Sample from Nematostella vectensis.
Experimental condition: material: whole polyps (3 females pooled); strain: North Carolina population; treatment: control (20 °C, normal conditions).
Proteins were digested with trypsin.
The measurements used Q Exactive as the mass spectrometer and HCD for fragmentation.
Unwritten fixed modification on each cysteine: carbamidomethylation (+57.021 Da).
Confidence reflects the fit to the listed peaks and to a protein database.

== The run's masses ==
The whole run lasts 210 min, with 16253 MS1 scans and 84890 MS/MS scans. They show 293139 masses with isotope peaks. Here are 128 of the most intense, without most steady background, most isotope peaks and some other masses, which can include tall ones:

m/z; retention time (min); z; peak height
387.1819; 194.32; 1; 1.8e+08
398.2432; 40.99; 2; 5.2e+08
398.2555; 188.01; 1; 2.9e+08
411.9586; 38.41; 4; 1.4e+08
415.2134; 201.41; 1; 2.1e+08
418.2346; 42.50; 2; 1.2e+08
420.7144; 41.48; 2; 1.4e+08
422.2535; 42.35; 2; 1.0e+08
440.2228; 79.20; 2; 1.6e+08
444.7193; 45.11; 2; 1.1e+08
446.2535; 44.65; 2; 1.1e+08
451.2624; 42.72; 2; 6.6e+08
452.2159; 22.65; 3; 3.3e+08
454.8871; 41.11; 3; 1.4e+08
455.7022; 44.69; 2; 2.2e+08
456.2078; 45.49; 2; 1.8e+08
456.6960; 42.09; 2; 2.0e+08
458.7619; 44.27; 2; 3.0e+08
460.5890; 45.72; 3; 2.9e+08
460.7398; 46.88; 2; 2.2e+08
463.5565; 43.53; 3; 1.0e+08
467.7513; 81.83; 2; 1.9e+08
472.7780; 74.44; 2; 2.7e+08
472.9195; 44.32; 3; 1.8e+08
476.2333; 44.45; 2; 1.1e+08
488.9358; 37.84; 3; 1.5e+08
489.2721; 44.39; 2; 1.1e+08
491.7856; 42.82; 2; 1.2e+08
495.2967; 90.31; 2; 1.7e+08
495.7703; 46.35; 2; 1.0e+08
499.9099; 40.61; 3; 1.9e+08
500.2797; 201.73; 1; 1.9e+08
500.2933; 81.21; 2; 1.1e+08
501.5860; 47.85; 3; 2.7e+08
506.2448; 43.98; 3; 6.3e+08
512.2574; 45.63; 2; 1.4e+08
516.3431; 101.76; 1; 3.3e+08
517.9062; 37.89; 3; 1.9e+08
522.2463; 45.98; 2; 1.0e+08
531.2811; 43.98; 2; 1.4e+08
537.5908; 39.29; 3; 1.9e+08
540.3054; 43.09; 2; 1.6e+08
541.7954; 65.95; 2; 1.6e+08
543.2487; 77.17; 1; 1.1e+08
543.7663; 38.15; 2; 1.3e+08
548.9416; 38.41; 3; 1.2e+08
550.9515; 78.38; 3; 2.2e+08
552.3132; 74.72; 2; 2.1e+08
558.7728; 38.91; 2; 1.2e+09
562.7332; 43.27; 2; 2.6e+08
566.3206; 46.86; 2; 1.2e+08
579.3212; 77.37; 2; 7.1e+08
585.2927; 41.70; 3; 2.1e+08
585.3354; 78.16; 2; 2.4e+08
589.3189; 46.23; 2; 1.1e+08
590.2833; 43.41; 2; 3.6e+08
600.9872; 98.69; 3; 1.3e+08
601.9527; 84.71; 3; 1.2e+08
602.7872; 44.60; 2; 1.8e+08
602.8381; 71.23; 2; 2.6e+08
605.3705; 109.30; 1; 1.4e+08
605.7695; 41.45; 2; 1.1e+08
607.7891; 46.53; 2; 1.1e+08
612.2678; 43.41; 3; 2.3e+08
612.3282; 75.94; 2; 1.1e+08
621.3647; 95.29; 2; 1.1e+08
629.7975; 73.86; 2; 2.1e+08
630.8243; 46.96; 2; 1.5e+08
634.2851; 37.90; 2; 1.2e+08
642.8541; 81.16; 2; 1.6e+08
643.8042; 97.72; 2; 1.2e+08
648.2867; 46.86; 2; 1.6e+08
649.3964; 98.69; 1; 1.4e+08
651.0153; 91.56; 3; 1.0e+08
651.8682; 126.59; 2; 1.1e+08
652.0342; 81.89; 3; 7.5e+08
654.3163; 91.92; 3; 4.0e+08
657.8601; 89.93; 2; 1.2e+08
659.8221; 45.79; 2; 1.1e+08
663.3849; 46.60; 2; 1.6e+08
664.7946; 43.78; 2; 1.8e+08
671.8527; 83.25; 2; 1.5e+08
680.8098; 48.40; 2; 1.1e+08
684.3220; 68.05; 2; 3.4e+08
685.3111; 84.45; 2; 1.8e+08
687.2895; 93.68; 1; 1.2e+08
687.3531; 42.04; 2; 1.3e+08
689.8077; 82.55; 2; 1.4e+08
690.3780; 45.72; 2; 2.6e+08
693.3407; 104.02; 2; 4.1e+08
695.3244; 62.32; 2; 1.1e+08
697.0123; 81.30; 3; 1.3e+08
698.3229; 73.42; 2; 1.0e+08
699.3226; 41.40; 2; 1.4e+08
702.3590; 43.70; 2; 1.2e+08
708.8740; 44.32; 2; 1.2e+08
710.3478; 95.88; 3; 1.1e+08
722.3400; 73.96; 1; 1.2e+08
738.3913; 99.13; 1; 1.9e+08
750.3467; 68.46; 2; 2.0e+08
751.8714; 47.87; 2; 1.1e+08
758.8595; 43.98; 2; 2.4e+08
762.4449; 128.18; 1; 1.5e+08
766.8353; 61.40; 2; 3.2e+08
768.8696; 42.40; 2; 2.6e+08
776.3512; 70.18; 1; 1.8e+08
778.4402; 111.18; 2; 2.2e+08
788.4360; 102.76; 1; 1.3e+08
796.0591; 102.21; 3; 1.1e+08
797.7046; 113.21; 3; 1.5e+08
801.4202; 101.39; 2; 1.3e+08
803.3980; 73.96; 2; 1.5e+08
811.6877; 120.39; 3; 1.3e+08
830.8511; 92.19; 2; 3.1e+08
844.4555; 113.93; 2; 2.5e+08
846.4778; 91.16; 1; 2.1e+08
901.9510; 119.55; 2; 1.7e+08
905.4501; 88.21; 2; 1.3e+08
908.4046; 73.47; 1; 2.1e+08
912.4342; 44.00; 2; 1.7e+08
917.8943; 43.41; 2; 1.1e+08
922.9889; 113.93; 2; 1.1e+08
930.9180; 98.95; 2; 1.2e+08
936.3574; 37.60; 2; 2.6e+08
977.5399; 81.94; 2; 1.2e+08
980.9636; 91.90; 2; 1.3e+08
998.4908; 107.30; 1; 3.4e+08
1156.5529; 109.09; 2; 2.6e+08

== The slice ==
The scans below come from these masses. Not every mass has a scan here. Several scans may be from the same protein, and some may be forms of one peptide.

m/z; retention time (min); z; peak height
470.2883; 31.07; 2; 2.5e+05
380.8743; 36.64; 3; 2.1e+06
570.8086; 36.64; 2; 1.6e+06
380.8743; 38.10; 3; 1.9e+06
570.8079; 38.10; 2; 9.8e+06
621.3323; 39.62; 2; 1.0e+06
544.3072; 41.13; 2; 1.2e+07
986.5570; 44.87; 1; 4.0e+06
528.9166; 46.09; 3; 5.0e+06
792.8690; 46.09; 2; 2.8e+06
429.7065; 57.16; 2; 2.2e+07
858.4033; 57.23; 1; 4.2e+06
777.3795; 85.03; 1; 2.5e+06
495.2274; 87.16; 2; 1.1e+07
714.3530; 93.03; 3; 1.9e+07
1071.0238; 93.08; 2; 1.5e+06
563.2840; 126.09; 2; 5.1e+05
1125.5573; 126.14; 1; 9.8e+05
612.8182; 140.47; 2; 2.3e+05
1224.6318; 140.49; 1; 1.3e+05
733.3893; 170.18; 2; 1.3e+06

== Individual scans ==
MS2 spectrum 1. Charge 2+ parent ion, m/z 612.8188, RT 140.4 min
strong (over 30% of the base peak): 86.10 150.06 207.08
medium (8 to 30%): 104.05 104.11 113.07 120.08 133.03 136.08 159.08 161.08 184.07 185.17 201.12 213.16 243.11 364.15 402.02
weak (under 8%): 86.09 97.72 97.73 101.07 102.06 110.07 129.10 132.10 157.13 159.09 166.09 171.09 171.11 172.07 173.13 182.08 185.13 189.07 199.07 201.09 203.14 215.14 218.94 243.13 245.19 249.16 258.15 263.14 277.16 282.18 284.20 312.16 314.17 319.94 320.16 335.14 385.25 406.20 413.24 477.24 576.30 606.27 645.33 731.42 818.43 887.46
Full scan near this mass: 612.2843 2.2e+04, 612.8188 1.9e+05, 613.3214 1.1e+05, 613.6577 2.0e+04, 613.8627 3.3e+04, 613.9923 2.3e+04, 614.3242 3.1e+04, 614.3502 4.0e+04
Identified fragments: 150.06 = y1 +M, 207.08 = y2 +G, 320.16 = y3 +L, 213.16 = b2 +VI, 284.20 = b3 +A, 413.24 = b4 +E, 576.30 = b5 +Y, 818.43 = b7 +LE, 189.07 = y2-H2O, 887.46 = b8-H2O, 185.17 = a2, 385.25 = a4, 157.13 = int IA-CO, 171.11 = int LG, 173.13 = int SL-CO, 185.13 = int IA, 201.09 = int AE, 201.12 = int SL, 215.14 = int LE-CO, 243.13 = int LE, 249.16 = int YL-CO, 258.15 = int SLG, 277.16 = int YL, 314.17 = int IAE, 364.15 = int AEY, 406.20 = int EYL, 477.24 = int IAEY, 86.10 = imm(L/I), 102.06 = imm(E), 104.05 = imm(M), 136.08 = imm(Y)
Sequence: VIAEYLESLGM
Match probability: 99%
Source protein: Profilin (NEMVEDRAFT_v1g246711, A7SQ65)

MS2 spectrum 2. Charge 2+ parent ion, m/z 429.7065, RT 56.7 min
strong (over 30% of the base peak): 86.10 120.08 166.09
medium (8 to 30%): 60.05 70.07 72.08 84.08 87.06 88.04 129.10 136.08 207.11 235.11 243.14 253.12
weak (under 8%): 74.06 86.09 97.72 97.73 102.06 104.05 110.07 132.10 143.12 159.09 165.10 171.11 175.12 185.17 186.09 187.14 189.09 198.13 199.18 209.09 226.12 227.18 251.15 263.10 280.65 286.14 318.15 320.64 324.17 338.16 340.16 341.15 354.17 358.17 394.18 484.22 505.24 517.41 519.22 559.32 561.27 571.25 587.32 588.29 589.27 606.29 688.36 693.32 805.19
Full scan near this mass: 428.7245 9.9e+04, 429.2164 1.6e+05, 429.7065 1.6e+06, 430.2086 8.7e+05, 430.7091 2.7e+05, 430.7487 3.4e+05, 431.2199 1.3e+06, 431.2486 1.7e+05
Identified fragments: 166.09 = y1 +F, 253.12 = y2 +S, 354.17 = y3 +T, 243.14 = b2 +NK, 358.17 = b3 +D, 505.24 = b4 +F, 606.29 = b5 +T, 693.32 = b6 +S, 235.11 = y2-H2O, 226.12 = b2-NH3, 340.16 = b3-H2O, 341.15 = b3-NH3, 589.27 = b5-NH3, 338.16 = b6-H2O 2+, 87.06 = a1, 189.09 = int TS, 263.10 = int DF, 60.05 = imm(S), 74.06 = imm(T), 84.08 = imm(K-NH3), 88.04 = imm(D), 120.08 = imm(F)
Sequence: NKDFTSF
Match probability: 95%
Source protein: Profilin (NEMVEDRAFT_v1g246711, A7SQ65)

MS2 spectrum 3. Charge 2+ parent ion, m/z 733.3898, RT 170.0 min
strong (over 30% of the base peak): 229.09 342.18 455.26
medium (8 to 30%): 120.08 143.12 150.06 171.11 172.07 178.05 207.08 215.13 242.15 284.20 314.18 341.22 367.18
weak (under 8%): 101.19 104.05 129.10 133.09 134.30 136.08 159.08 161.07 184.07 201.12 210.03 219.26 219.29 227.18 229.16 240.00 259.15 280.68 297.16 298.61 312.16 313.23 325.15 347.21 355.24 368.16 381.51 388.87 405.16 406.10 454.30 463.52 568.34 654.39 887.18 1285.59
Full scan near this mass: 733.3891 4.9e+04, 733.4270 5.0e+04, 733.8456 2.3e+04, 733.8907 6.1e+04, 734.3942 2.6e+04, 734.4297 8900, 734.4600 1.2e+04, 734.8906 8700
Against scan 1, the neutral mass is about 241.14 Da heavier. The peaks in common include that scan's y1 and y2. Shifted by that mass: that scan's b2 to 454.30 (b5 here), b4 to 654.39 (b7 here).
Identified fragments: 150.06 = y1 +M, 207.08 = y2 +G, 171.11 = b2 +AV, 242.15 = b3 +A, 341.22 = b4 +V, 454.30 = b5 +I, 654.39 = b7 +AE, 143.12 = a2, 313.23 = a4, 284.20 = int AVI, 355.24 = int AVIA, 104.05 = imm(M), 136.08 = imm(Y)
Sequence: AVAVIAEYLESLGM
Match probability: 99%
Source protein: Profilin (NEMVEDRAFT_v1g246711, A7SQ65)

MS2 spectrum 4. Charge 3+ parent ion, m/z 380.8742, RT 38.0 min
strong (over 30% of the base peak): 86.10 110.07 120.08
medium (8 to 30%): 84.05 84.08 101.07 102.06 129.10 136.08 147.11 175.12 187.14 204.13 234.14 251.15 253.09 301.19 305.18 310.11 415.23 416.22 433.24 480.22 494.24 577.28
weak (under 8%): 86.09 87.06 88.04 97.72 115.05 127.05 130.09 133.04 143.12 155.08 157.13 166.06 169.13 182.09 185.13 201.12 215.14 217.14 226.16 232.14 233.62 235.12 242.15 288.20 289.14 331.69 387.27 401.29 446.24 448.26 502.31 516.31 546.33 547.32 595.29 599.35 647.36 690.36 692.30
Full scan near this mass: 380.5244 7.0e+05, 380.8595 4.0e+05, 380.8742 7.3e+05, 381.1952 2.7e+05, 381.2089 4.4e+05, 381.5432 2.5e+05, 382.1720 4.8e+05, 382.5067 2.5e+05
Identified fragments: 147.11 = y1 +K, 234.14 = y2 +S, 305.18 = y3 +A, 433.24 = y4 +Q, 546.33 = y5 +I, 253.09 = b2 +DH, 127.05 = b2 2+, 310.11 = b3 +G, 494.24 = b5 +AI, 595.29 = b6 +T, 129.10 = y1-H2O, 130.09 = y1-NH3, 415.23 = y4-H2O, 416.22 = y4-NH3, 577.28 = b6-H2O, 289.14 = b6-H2O 2+, 690.36 = b7-H2O, 88.04 = a1, 157.13 = int AI-CO, 185.13 = int AI, 187.14 = int IT-CO, 215.14 = int IT, 242.15 = int IQ, 84.05 = imm(Q-NH3), 84.08 = imm(K-NH3), 86.10 = imm(L/I), 101.07 = imm(Q), 110.07 = imm(H)
Sequence: DHGAITIQASK
Match probability: 99%
Source protein: Profilin (NEMVEDRAFT_v1g246711, A7SQ65)

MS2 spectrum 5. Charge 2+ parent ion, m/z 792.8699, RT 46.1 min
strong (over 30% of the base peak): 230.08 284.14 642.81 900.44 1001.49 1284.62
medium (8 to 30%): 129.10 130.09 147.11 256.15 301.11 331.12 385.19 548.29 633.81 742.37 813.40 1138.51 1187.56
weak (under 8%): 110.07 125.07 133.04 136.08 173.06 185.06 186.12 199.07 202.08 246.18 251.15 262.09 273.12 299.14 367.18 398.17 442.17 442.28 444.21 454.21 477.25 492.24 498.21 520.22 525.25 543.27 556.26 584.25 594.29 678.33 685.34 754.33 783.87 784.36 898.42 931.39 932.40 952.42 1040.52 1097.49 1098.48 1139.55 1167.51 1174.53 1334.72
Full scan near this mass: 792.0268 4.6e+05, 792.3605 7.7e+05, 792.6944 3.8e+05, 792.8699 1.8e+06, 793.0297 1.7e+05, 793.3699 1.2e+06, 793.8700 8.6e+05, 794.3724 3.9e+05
Identified fragments: 147.11 = y1 +K, 246.18 = y2 +V, 477.25 = y4 +CA, 548.29 = y5 +A, 685.34 = y6 +H, 742.37 = y7 +G, 813.40 = y8 +A, 900.44 = y9 +S, 1001.49 = y10 +T, 1187.56 = y11 +W, 594.29 = y11 2+, 1284.62 = y12 +P, 642.81 = y12 2+, 678.33 = y13 2+ +A, 173.06 = b2 +DG, 230.08 = b3 +G, 301.11 = b4 +A, 398.17 = b5 +P, 584.25 = b6 +W, 129.10 = y1-H2O, 130.09 = y1-NH3, 492.24 = y10-H2O 2+, 633.81 = y12-H2O 2+, 754.33 = b8-H2O, 202.08 = a3, 273.12 = a4, 784.36 = precursor-NH3 2+, 256.15 = int PW-CO, 284.14 = int PW, 367.18 = int PWT-H2O, 385.19 = int PWT, 110.07 = imm(H), 133.04 = imm(C(cam))
Sequence: DGGAPWTSAGHACAVK
Match probability: 99%
Source protein: Profilin (NEMVEDRAFT_v1g246711, A7SQ65)

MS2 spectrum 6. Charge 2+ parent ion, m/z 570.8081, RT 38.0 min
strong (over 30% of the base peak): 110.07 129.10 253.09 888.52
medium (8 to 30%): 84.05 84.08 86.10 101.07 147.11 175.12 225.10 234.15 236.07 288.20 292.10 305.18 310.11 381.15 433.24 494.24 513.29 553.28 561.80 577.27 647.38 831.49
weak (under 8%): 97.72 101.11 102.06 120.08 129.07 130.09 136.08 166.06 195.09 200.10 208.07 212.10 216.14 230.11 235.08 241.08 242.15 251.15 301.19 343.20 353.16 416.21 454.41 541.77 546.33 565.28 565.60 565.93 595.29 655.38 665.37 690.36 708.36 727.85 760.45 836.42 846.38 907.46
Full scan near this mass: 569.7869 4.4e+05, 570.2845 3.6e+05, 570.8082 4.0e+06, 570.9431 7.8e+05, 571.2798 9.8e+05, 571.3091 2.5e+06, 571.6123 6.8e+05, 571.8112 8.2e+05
The same neutral mass as scan 4, in a different charge state and at about the same time. Recurring here: scan 4's b3, b5, b6, y1, y2, y3, y4 and y5.
Identified fragments: 147.11 = y1 +K, 234.15 = y2 +S, 305.18 = y3 +A, 433.24 = y4 +Q, 546.33 = y5 +I, 647.38 = y6 +T, 760.45 = y7 +I, 831.49 = y8 +A, 888.52 = y9 +G, 513.29 = y10 2+ +H, 253.09 = b2 +DH, 310.11 = b3 +G, 381.15 = b4 +A, 494.24 = b5 +I, 595.29 = b6 +T, 708.36 = b7 +I, 836.42 = b8 +Q, 907.46 = b9 +A, 129.10 = y1-H2O, 130.09 = y1-NH3, 216.14 = y2-H2O, 416.21 = y4-NH3, 235.08 = b2-H2O, 292.10 = b3-H2O, 577.27 = b6-H2O, 690.36 = b7-H2O, 225.10 = a2, 353.16 = a4, 561.80 = precursor-H2O 2+, 129.07 = int GA, 195.09 = int HG, 200.10 = int QA, 242.15 = int IQ, 343.20 = int TIQ, 84.05 = imm(Q-NH3), 84.08 = imm(K-NH3), 86.10 = imm(L/I), 101.07 = imm(Q), 101.11 = imm(K), 110.07 = imm(H)
Sequence: DHGAITIQASK
Match probability: 99%
Source protein: Profilin (NEMVEDRAFT_v1g246711, A7SQ65)

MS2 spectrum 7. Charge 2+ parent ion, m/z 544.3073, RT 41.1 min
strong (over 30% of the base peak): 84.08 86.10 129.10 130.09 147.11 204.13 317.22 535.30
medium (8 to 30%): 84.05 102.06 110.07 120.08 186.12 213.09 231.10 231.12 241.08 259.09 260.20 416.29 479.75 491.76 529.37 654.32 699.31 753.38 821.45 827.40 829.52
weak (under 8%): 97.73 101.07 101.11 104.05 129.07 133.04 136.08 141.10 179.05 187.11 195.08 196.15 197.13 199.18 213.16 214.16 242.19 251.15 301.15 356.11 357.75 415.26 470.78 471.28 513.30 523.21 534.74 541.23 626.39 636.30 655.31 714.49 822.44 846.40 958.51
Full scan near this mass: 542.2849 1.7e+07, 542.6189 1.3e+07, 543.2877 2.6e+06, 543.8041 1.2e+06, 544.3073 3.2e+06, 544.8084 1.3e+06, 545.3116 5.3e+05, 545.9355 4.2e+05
Identified fragments: 147.11 = y1 +K, 204.13 = y2 +G, 317.22 = y3 +L, 416.29 = y4 +V, 529.37 = y5 +L, 714.49 = y7 +GK, 357.75 = y7 2+, 829.52 = y8 +D, 415.26 = y8 2+, 259.09 = b2 +EE, 129.10 = y1-H2O, 130.09 = y1-NH3, 186.12 = y2-H2O, 187.11 = y2-NH3, 470.78 = y9-H2O 2+, 241.08 = b2-H2O, 356.11 = b3-H2O, 541.23 = b5-H2O, 654.32 = b6-H2O, 753.38 = b7-H2O, 102.06 = a1, 231.10 = a2, 535.30 = precursor-H2O 2+, 213.16 = int LV, 242.19 = int KL, 301.15 = int DGK, 84.05 = imm(E-H2O), 84.08 = imm(K-NH3), 86.10 = imm(L/I), 101.11 = imm(K), 471.28 = y9-H2O 2+ iso1
Sequence: EEDGKLVLGK
Match probability: 99%
Source protein: Profilin (NEMVEDRAFT_v1g246711, A7SQ65)

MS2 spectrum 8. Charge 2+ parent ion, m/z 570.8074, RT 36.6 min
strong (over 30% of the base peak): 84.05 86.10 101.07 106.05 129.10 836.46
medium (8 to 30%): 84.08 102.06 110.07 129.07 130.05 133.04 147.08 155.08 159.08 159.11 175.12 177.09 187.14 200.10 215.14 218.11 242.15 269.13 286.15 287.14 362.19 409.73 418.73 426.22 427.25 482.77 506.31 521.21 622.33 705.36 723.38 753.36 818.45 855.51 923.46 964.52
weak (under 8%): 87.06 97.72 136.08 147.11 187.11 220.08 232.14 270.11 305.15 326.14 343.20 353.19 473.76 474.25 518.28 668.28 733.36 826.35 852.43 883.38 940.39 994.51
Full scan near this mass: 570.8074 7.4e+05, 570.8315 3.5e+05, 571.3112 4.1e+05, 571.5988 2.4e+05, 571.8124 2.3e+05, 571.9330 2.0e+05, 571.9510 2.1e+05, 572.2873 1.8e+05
Identified fragments: 106.05 = y1 +S, 177.09 = y2 +A, 305.15 = y3 +Q, 622.33 = b6, 723.38 = b7 +T, 362.19 = b7 2+, 836.46 = b8 +I, 418.73 = b8 2+, 964.52 = b9 +Q, 482.77 = b9 2+, 518.28 = b10 2+ +A, 159.08 = y2-H2O, 287.14 = y3-H2O, 994.51 = y10-H2O, 705.36 = b7-H2O, 818.45 = b8-H2O, 409.73 = b8-H2O 2+, 473.76 = b9-H2O 2+, 474.25 = b9-NH3 2+, 129.07 = int GA, 187.14 = int IT-CO, 200.10 = int QA, 215.14 = int IT, 242.15 = int IQ, 343.20 = int TIQ, 84.05 = imm(Q-NH3), 84.08 = imm(K-NH3), 86.10 = imm(L/I), 101.07 = imm(Q), 110.07 = imm(H)
Sequence: KDHGAITIQAS
Match probability: 99%
Source protein: Profilin (NEMVEDRAFT_v1g246711, A7SQ65)

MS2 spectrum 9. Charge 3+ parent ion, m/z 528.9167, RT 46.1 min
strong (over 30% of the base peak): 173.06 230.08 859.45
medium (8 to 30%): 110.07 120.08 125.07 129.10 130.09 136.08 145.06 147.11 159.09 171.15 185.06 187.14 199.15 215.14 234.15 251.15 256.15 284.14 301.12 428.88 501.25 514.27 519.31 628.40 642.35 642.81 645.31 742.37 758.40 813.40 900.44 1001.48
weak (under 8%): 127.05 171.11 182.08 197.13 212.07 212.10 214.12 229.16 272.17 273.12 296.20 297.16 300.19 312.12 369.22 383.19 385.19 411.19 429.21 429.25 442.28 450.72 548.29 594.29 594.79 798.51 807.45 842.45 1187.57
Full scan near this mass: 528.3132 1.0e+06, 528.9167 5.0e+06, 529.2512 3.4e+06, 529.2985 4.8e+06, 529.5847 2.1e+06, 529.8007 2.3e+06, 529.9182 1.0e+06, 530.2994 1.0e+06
The same neutral mass as scan 5, at another charge and at about the same time. The peaks in common include scan 5's y5, y7, y8, y9, y10, y11, y11 2+ and y12 2+.
Identified fragments: 147.11 = y1 +K, 548.29 = y5, 742.37 = y7 +GH, 813.40 = y8 +A, 900.44 = y9 +S, 450.72 = y9 2+, 1001.48 = y10 +T, 501.25 = y10 2+, 1187.57 = y11 +W, 594.29 = y11 2+, 642.81 = y12 2+ +P, 173.06 = b2 +DG, 230.08 = b3 +G, 301.12 = b4 +A, 129.10 = y1-H2O, 130.09 = y1-NH3, 229.16 = y2-NH3, 300.19 = y3-NH3, 212.07 = b3-H2O, 145.06 = a2, 273.12 = a4, 171.11 = int AV, 256.15 = int PW-CO, 284.14 = int PW, 385.19 = int PWT, 110.07 = imm(H), 159.09 = imm(W), 594.79 = y11 2+ iso1
Sequence: DGGAPWTSAGHACAVK
Match probability: 99%
Source protein: Profilin (NEMVEDRAFT_v1g246711, A7SQ65)

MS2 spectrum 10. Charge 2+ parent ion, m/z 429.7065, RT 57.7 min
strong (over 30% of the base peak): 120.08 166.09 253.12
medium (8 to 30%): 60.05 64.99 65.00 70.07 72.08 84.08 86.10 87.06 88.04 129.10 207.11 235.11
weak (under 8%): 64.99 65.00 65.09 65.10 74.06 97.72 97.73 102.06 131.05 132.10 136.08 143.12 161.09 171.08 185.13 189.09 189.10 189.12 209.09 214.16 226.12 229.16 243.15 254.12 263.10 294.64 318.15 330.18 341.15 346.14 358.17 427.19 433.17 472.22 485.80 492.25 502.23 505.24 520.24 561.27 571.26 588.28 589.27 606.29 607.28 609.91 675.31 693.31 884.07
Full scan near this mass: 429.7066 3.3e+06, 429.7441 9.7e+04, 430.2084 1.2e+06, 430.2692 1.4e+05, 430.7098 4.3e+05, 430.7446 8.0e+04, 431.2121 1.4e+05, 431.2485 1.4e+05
The same precursor as scan 2. Shared peaks include that scan's b2, b3, b4, b5, b6, y1 and y2.
Identified fragments: 166.09 = y1 +F, 253.12 = y2 +S, 243.15 = b2 +NK, 358.17 = b3 +D, 505.24 = b4 +F, 606.29 = b5 +T, 693.31 = b6 +S, 235.11 = y2-H2O, 226.12 = b2-NH3, 341.15 = b3-NH3, 588.28 = b5-H2O, 589.27 = b5-NH3, 294.64 = b5-H2O 2+, 675.31 = b6-H2O, 87.06 = a1, 330.18 = a3, 161.09 = int TS-CO, 171.08 = int TS-H2O, 189.09 = int TS, 263.10 = int DF, 60.05 = imm(S), 74.06 = imm(T), 84.08 = imm(K-NH3), 88.04 = imm(D), 120.08 = imm(F)
Sequence: NKDFTSF
Match probability: 95%
Source protein: Profilin (NEMVEDRAFT_v1g246711, A7SQ65)

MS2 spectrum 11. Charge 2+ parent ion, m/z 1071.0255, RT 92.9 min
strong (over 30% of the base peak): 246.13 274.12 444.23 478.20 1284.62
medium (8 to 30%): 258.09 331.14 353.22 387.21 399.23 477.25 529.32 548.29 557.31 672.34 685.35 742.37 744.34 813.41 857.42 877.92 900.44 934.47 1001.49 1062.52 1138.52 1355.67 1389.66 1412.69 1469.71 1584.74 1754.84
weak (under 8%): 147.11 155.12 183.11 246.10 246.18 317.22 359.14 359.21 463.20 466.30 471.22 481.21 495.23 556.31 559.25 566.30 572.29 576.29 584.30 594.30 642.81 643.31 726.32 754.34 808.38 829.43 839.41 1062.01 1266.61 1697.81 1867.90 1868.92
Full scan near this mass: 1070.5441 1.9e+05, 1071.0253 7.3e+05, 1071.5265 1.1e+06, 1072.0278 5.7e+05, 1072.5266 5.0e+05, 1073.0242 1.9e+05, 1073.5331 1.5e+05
Relative to scan 9, the neutral mass is about 556.31 Da heavier. The peaks in common include scan 9's y1, y5, y7, y8, y9, y10 and y12 2+. Shifted by that mass: scan 9's b4 to 857.42 (b9 here).
Identified fragments: 147.11 = y1 +K, 246.18 = y2 +V, 317.22 = y3 +A, 477.25 = y4 +C, 548.29 = y5 +A, 685.35 = y6 +H, 742.37 = y7 +G, 813.41 = y8 +A, 900.44 = y9 +S, 1001.49 = y10 +T, 1284.62 = y12 +PW, 642.81 = y12 2+, 1355.67 = y13 +A, 1412.69 = y14 +G, 1469.71 = y15 +G, 1584.74 = y16 +D, 1697.81 = y17 +L, 1754.84 = y18 +G, 877.92 = y18 2+, 1867.90 = y19 +I, 934.47 = y19 2+, 274.12 = b2 +CI, 387.21 = b3 +I, 444.23 = b4 +G, 557.31 = b5 +L, 672.34 = b6 +D, 857.42 = b9 +GGA, 1266.61 = y12-H2O, 839.41 = b9-H2O, 246.13 = a2, 359.21 = a3, 529.32 = a5, 829.43 = a9, 1062.01 = precursor-H2O 2+, 1062.52 = precursor-NH3 2+, 331.14 = int CAV, 399.23 = int IGLD, 643.31 = y12 2+ iso1, 1868.92 = y19 iso1
Sequence: CIIGLDGGAPWTSAGHACAVK
Match probability: 99%
Source protein: Profilin (NEMVEDRAFT_v1g246711, A7SQ65)

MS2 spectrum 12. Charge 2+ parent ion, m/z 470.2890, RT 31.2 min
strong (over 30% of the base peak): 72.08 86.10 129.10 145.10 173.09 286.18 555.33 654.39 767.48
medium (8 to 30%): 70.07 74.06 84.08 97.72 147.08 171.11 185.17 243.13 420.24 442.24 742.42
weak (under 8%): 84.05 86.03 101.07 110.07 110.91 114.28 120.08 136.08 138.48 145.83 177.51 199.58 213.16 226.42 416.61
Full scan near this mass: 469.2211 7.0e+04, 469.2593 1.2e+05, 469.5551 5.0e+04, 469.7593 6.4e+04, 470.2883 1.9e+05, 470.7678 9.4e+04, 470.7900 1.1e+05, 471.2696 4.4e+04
Identified fragments: 442.24 = y4, 555.33 = y5 +I, 654.39 = y6 +V, 767.48 = y7 +L, 173.09 = b2 +TA, 286.18 = b3 +L, 129.10 = y1-H2O, 74.06 = a1, 145.10 = a2, 171.11 = int IG, 185.17 = int LV-CO, 213.16 = int LV, 72.08 = imm(V), 84.08 = imm(K-NH3), 86.10 = imm(L/I), 110.07 = imm(H)
Sequence: TALVIGHTK
Match probability: 99%
Source protein: Profilin (NEMVEDRAFT_v1g246711, A7SQ65)

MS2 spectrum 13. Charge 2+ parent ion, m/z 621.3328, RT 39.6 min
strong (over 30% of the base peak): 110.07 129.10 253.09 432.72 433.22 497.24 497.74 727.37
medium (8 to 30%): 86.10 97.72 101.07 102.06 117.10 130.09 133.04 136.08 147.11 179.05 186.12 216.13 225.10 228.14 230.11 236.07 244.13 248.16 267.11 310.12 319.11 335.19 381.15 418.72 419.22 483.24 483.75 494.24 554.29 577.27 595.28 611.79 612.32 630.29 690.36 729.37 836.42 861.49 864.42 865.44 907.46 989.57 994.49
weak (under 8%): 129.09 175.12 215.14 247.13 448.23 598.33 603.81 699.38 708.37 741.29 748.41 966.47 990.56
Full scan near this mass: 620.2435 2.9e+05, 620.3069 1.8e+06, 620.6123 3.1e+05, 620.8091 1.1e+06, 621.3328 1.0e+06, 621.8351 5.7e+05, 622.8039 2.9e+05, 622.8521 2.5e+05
Against scan 6, the neutral mass is about 101.05 Da heavier. Recurring here: scan 6's b2, b3, b4, b5, b6, b7, b8 and b9. Shifted by that mass: that scan's y1 to 248.16 (y2 here), y2 to 335.19 (y3 here), y6 to 748.41 (y7 here), y7 to 861.49 (y8 here), y9 to 989.57 (y10 here).
Identified fragments: 248.16 = y2 +KT, 335.19 = y3 +S, 748.41 = y7, 861.49 = y8 +I, 989.57 = y10 +GA, 253.09 = b2 +DH, 310.12 = b3 +G, 381.15 = b4 +A, 494.24 = b5 +I, 595.28 = b6 +T, 708.37 = b7 +I, 836.42 = b8 +Q, 418.72 = b8 2+, 907.46 = b9 +A, 994.49 = b10 +S, 497.74 = b10 2+, 102.06 = y1-H2O, 577.27 = b6-H2O, 690.36 = b7-H2O, 225.10 = a2, 612.32 = precursor-H2O 2+, 215.14 = int IT, 216.13 = int SK, 86.10 = imm(L/I), 101.07 = imm(Q), 110.07 = imm(H), 419.22 = b8 2+ iso1
Sequence: DHGAITIQASKT
Match probability: 99%
Source protein: Profilin (NEMVEDRAFT_v1g246711, A7SQ65)

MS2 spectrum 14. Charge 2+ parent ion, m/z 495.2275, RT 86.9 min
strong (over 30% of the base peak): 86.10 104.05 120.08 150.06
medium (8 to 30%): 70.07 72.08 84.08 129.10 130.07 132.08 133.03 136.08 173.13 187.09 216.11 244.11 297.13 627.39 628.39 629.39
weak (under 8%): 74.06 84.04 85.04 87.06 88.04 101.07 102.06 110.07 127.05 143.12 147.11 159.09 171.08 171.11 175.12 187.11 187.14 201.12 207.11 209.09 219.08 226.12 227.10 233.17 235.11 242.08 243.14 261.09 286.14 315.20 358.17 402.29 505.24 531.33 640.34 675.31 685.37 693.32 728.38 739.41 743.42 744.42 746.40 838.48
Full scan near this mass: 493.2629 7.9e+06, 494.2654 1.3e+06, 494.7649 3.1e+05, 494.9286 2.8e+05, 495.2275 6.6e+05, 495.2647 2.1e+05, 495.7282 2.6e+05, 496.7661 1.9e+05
Relative to scan 2, this peptide measures about 131.04 Da heavier. Shared peaks include scan 2's b2, b3, b4 and b6. Moved by the same mass: scan 2's y1 to 297.13 (y2 here).
Identified fragments: 150.06 = y1 +M, 297.13 = y2 +F, 243.14 = b2 +NK, 358.17 = b3 +D, 505.24 = b4 +F, 693.32 = b6 +TS, 226.12 = b2-NH3, 675.31 = b6-H2O, 87.06 = a1, 74.06 = imm(T), 84.08 = imm(K-NH3), 88.04 = imm(D), 104.05 = imm(M), 120.08 = imm(F)
Sequence: NKDFTSFM
Match probability: 65%
Source protein: Profilin (NEMVEDRAFT_v1g246711, A7SQ65), if the peptide is right

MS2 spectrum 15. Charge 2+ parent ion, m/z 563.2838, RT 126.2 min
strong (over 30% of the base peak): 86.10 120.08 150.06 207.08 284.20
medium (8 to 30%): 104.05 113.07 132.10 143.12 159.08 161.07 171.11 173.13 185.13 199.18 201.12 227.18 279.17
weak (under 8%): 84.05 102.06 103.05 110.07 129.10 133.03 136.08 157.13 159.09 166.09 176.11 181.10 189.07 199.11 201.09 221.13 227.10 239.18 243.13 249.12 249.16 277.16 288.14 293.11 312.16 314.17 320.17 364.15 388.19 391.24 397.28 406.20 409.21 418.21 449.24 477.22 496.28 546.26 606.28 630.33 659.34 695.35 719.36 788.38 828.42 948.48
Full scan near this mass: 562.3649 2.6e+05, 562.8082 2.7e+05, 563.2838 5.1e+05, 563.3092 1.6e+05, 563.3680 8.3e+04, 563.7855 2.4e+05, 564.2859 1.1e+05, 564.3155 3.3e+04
Compared with scan 1, the neutral mass is about 99.07 Da lighter. The peaks in common include scan 1's y1, y2 and y3. Shifted by that mass: scan 1's b3 to 185.13 (b2 here), b4 to 314.17 (b3 here), b7 to 719.36 (b6 here).
Identified fragments: 150.06 = y1 +M, 207.08 = y2 +G, 320.17 = y3 +L, 185.13 = b2 +IA, 314.17 = b3 +E, 719.36 = b6 +YLE, 189.07 = y2-H2O, 788.38 = b7-H2O, 157.13 = a2, 364.15 = int AEY, 388.19 = int EYL-H2O, 406.20 = int EYL, 84.05 = imm(E-H2O), 86.10 = imm(L/I), 102.06 = imm(E), 104.05 = imm(M), 136.08 = imm(Y)
Sequence: IAEYLESLGM
Match probability: 99%
Source protein: Profilin (NEMVEDRAFT_v1g246711, A7SQ65)

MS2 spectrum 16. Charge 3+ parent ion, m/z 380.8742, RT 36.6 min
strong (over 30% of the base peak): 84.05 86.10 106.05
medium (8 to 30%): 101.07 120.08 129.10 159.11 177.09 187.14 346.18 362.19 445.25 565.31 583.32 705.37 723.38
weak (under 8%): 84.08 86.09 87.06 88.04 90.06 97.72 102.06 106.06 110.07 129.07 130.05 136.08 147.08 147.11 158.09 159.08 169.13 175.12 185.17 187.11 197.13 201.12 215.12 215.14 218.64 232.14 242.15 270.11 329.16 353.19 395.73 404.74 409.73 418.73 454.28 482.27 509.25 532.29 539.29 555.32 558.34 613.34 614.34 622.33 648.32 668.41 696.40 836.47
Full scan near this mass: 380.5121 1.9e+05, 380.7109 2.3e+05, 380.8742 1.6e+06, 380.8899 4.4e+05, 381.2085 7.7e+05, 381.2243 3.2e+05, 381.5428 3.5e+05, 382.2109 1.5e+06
Same neutral mass as scan 8, at another charge and at about the same time. Shared peaks include scan 8's b6, b7, b7 2+, b8, b8 2+, y1 and y2.
Identified fragments: 106.05 = y1 +S, 177.09 = y2 +A, 509.25 = b5, 622.33 = b6 +I, 723.38 = b7 +T, 362.19 = b7 2+, 836.47 = b8 +I, 418.73 = b8 2+, 88.04 = y1-H2O, 159.08 = y2-H2O, 705.37 = b7-H2O, 409.73 = b8-H2O 2+, 129.07 = int GA, 187.14 = int IT-CO, 197.13 = int IT-H2O, 215.14 = int IT, 242.15 = int IQ, 84.05 = imm(Q-NH3), 84.08 = imm(K-NH3), 86.10 = imm(L/I), 101.07 = imm(Q), 110.07 = imm(H)
Sequence: KDHGAITIQAS
Match probability: 99%
Source protein: Profilin (NEMVEDRAFT_v1g246711, A7SQ65)

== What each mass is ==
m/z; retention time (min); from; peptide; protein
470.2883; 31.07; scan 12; TALVIGHTK; Profilin (A7SQ65)
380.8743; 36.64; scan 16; KDHGAITIQAS; Profilin (A7SQ65)
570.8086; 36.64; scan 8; KDHGAITIQAS; Profilin (A7SQ65)
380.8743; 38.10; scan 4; DHGAITIQASK; Profilin (A7SQ65)
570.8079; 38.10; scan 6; DHGAITIQASK; Profilin (A7SQ65)
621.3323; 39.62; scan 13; DHGAITIQASKT; Profilin (A7SQ65)
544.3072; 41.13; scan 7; EEDGKLVLGK; Profilin (A7SQ65)
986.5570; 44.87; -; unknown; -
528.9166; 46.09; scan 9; DGGAPWTSAGHACAVK; Profilin (A7SQ65)
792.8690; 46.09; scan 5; DGGAPWTSAGHACAVK; Profilin (A7SQ65)
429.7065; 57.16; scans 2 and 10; NKDFTSF; Profilin (A7SQ65)
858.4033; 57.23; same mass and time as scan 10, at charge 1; NKDFTSF; Profilin (A7SQ65)
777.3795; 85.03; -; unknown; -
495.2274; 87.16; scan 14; NKDFTSFM (uncertain); Profilin (A7SQ65), if the peptide is right
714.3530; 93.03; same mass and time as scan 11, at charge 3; CIIGLDGGAPWTSAGHACAVK; Profilin (A7SQ65)
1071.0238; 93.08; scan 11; CIIGLDGGAPWTSAGHACAVK; Profilin (A7SQ65)
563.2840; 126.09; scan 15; IAEYLESLGM; Profilin (A7SQ65)
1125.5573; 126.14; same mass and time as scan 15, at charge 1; IAEYLESLGM; Profilin (A7SQ65)
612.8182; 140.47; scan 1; VIAEYLESLGM; Profilin (A7SQ65)
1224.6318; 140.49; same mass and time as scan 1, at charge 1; VIAEYLESLGM; Profilin (A7SQ65)
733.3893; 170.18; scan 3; AVAVIAEYLESLGM; Profilin (A7SQ65)

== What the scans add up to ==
- Scans 1, 2, 3, 4, 5, 6, 7, 8, 9, 10, 11, 12, 13, 15 and 16: 11 peptides of Profilin (NEMVEDRAFT_v1g246711, A7SQ65). These scans cover residues 27-47, 62-68, 85-94, 96-116 and 127-140 of its 140 residues. Scan 14 may belong here too.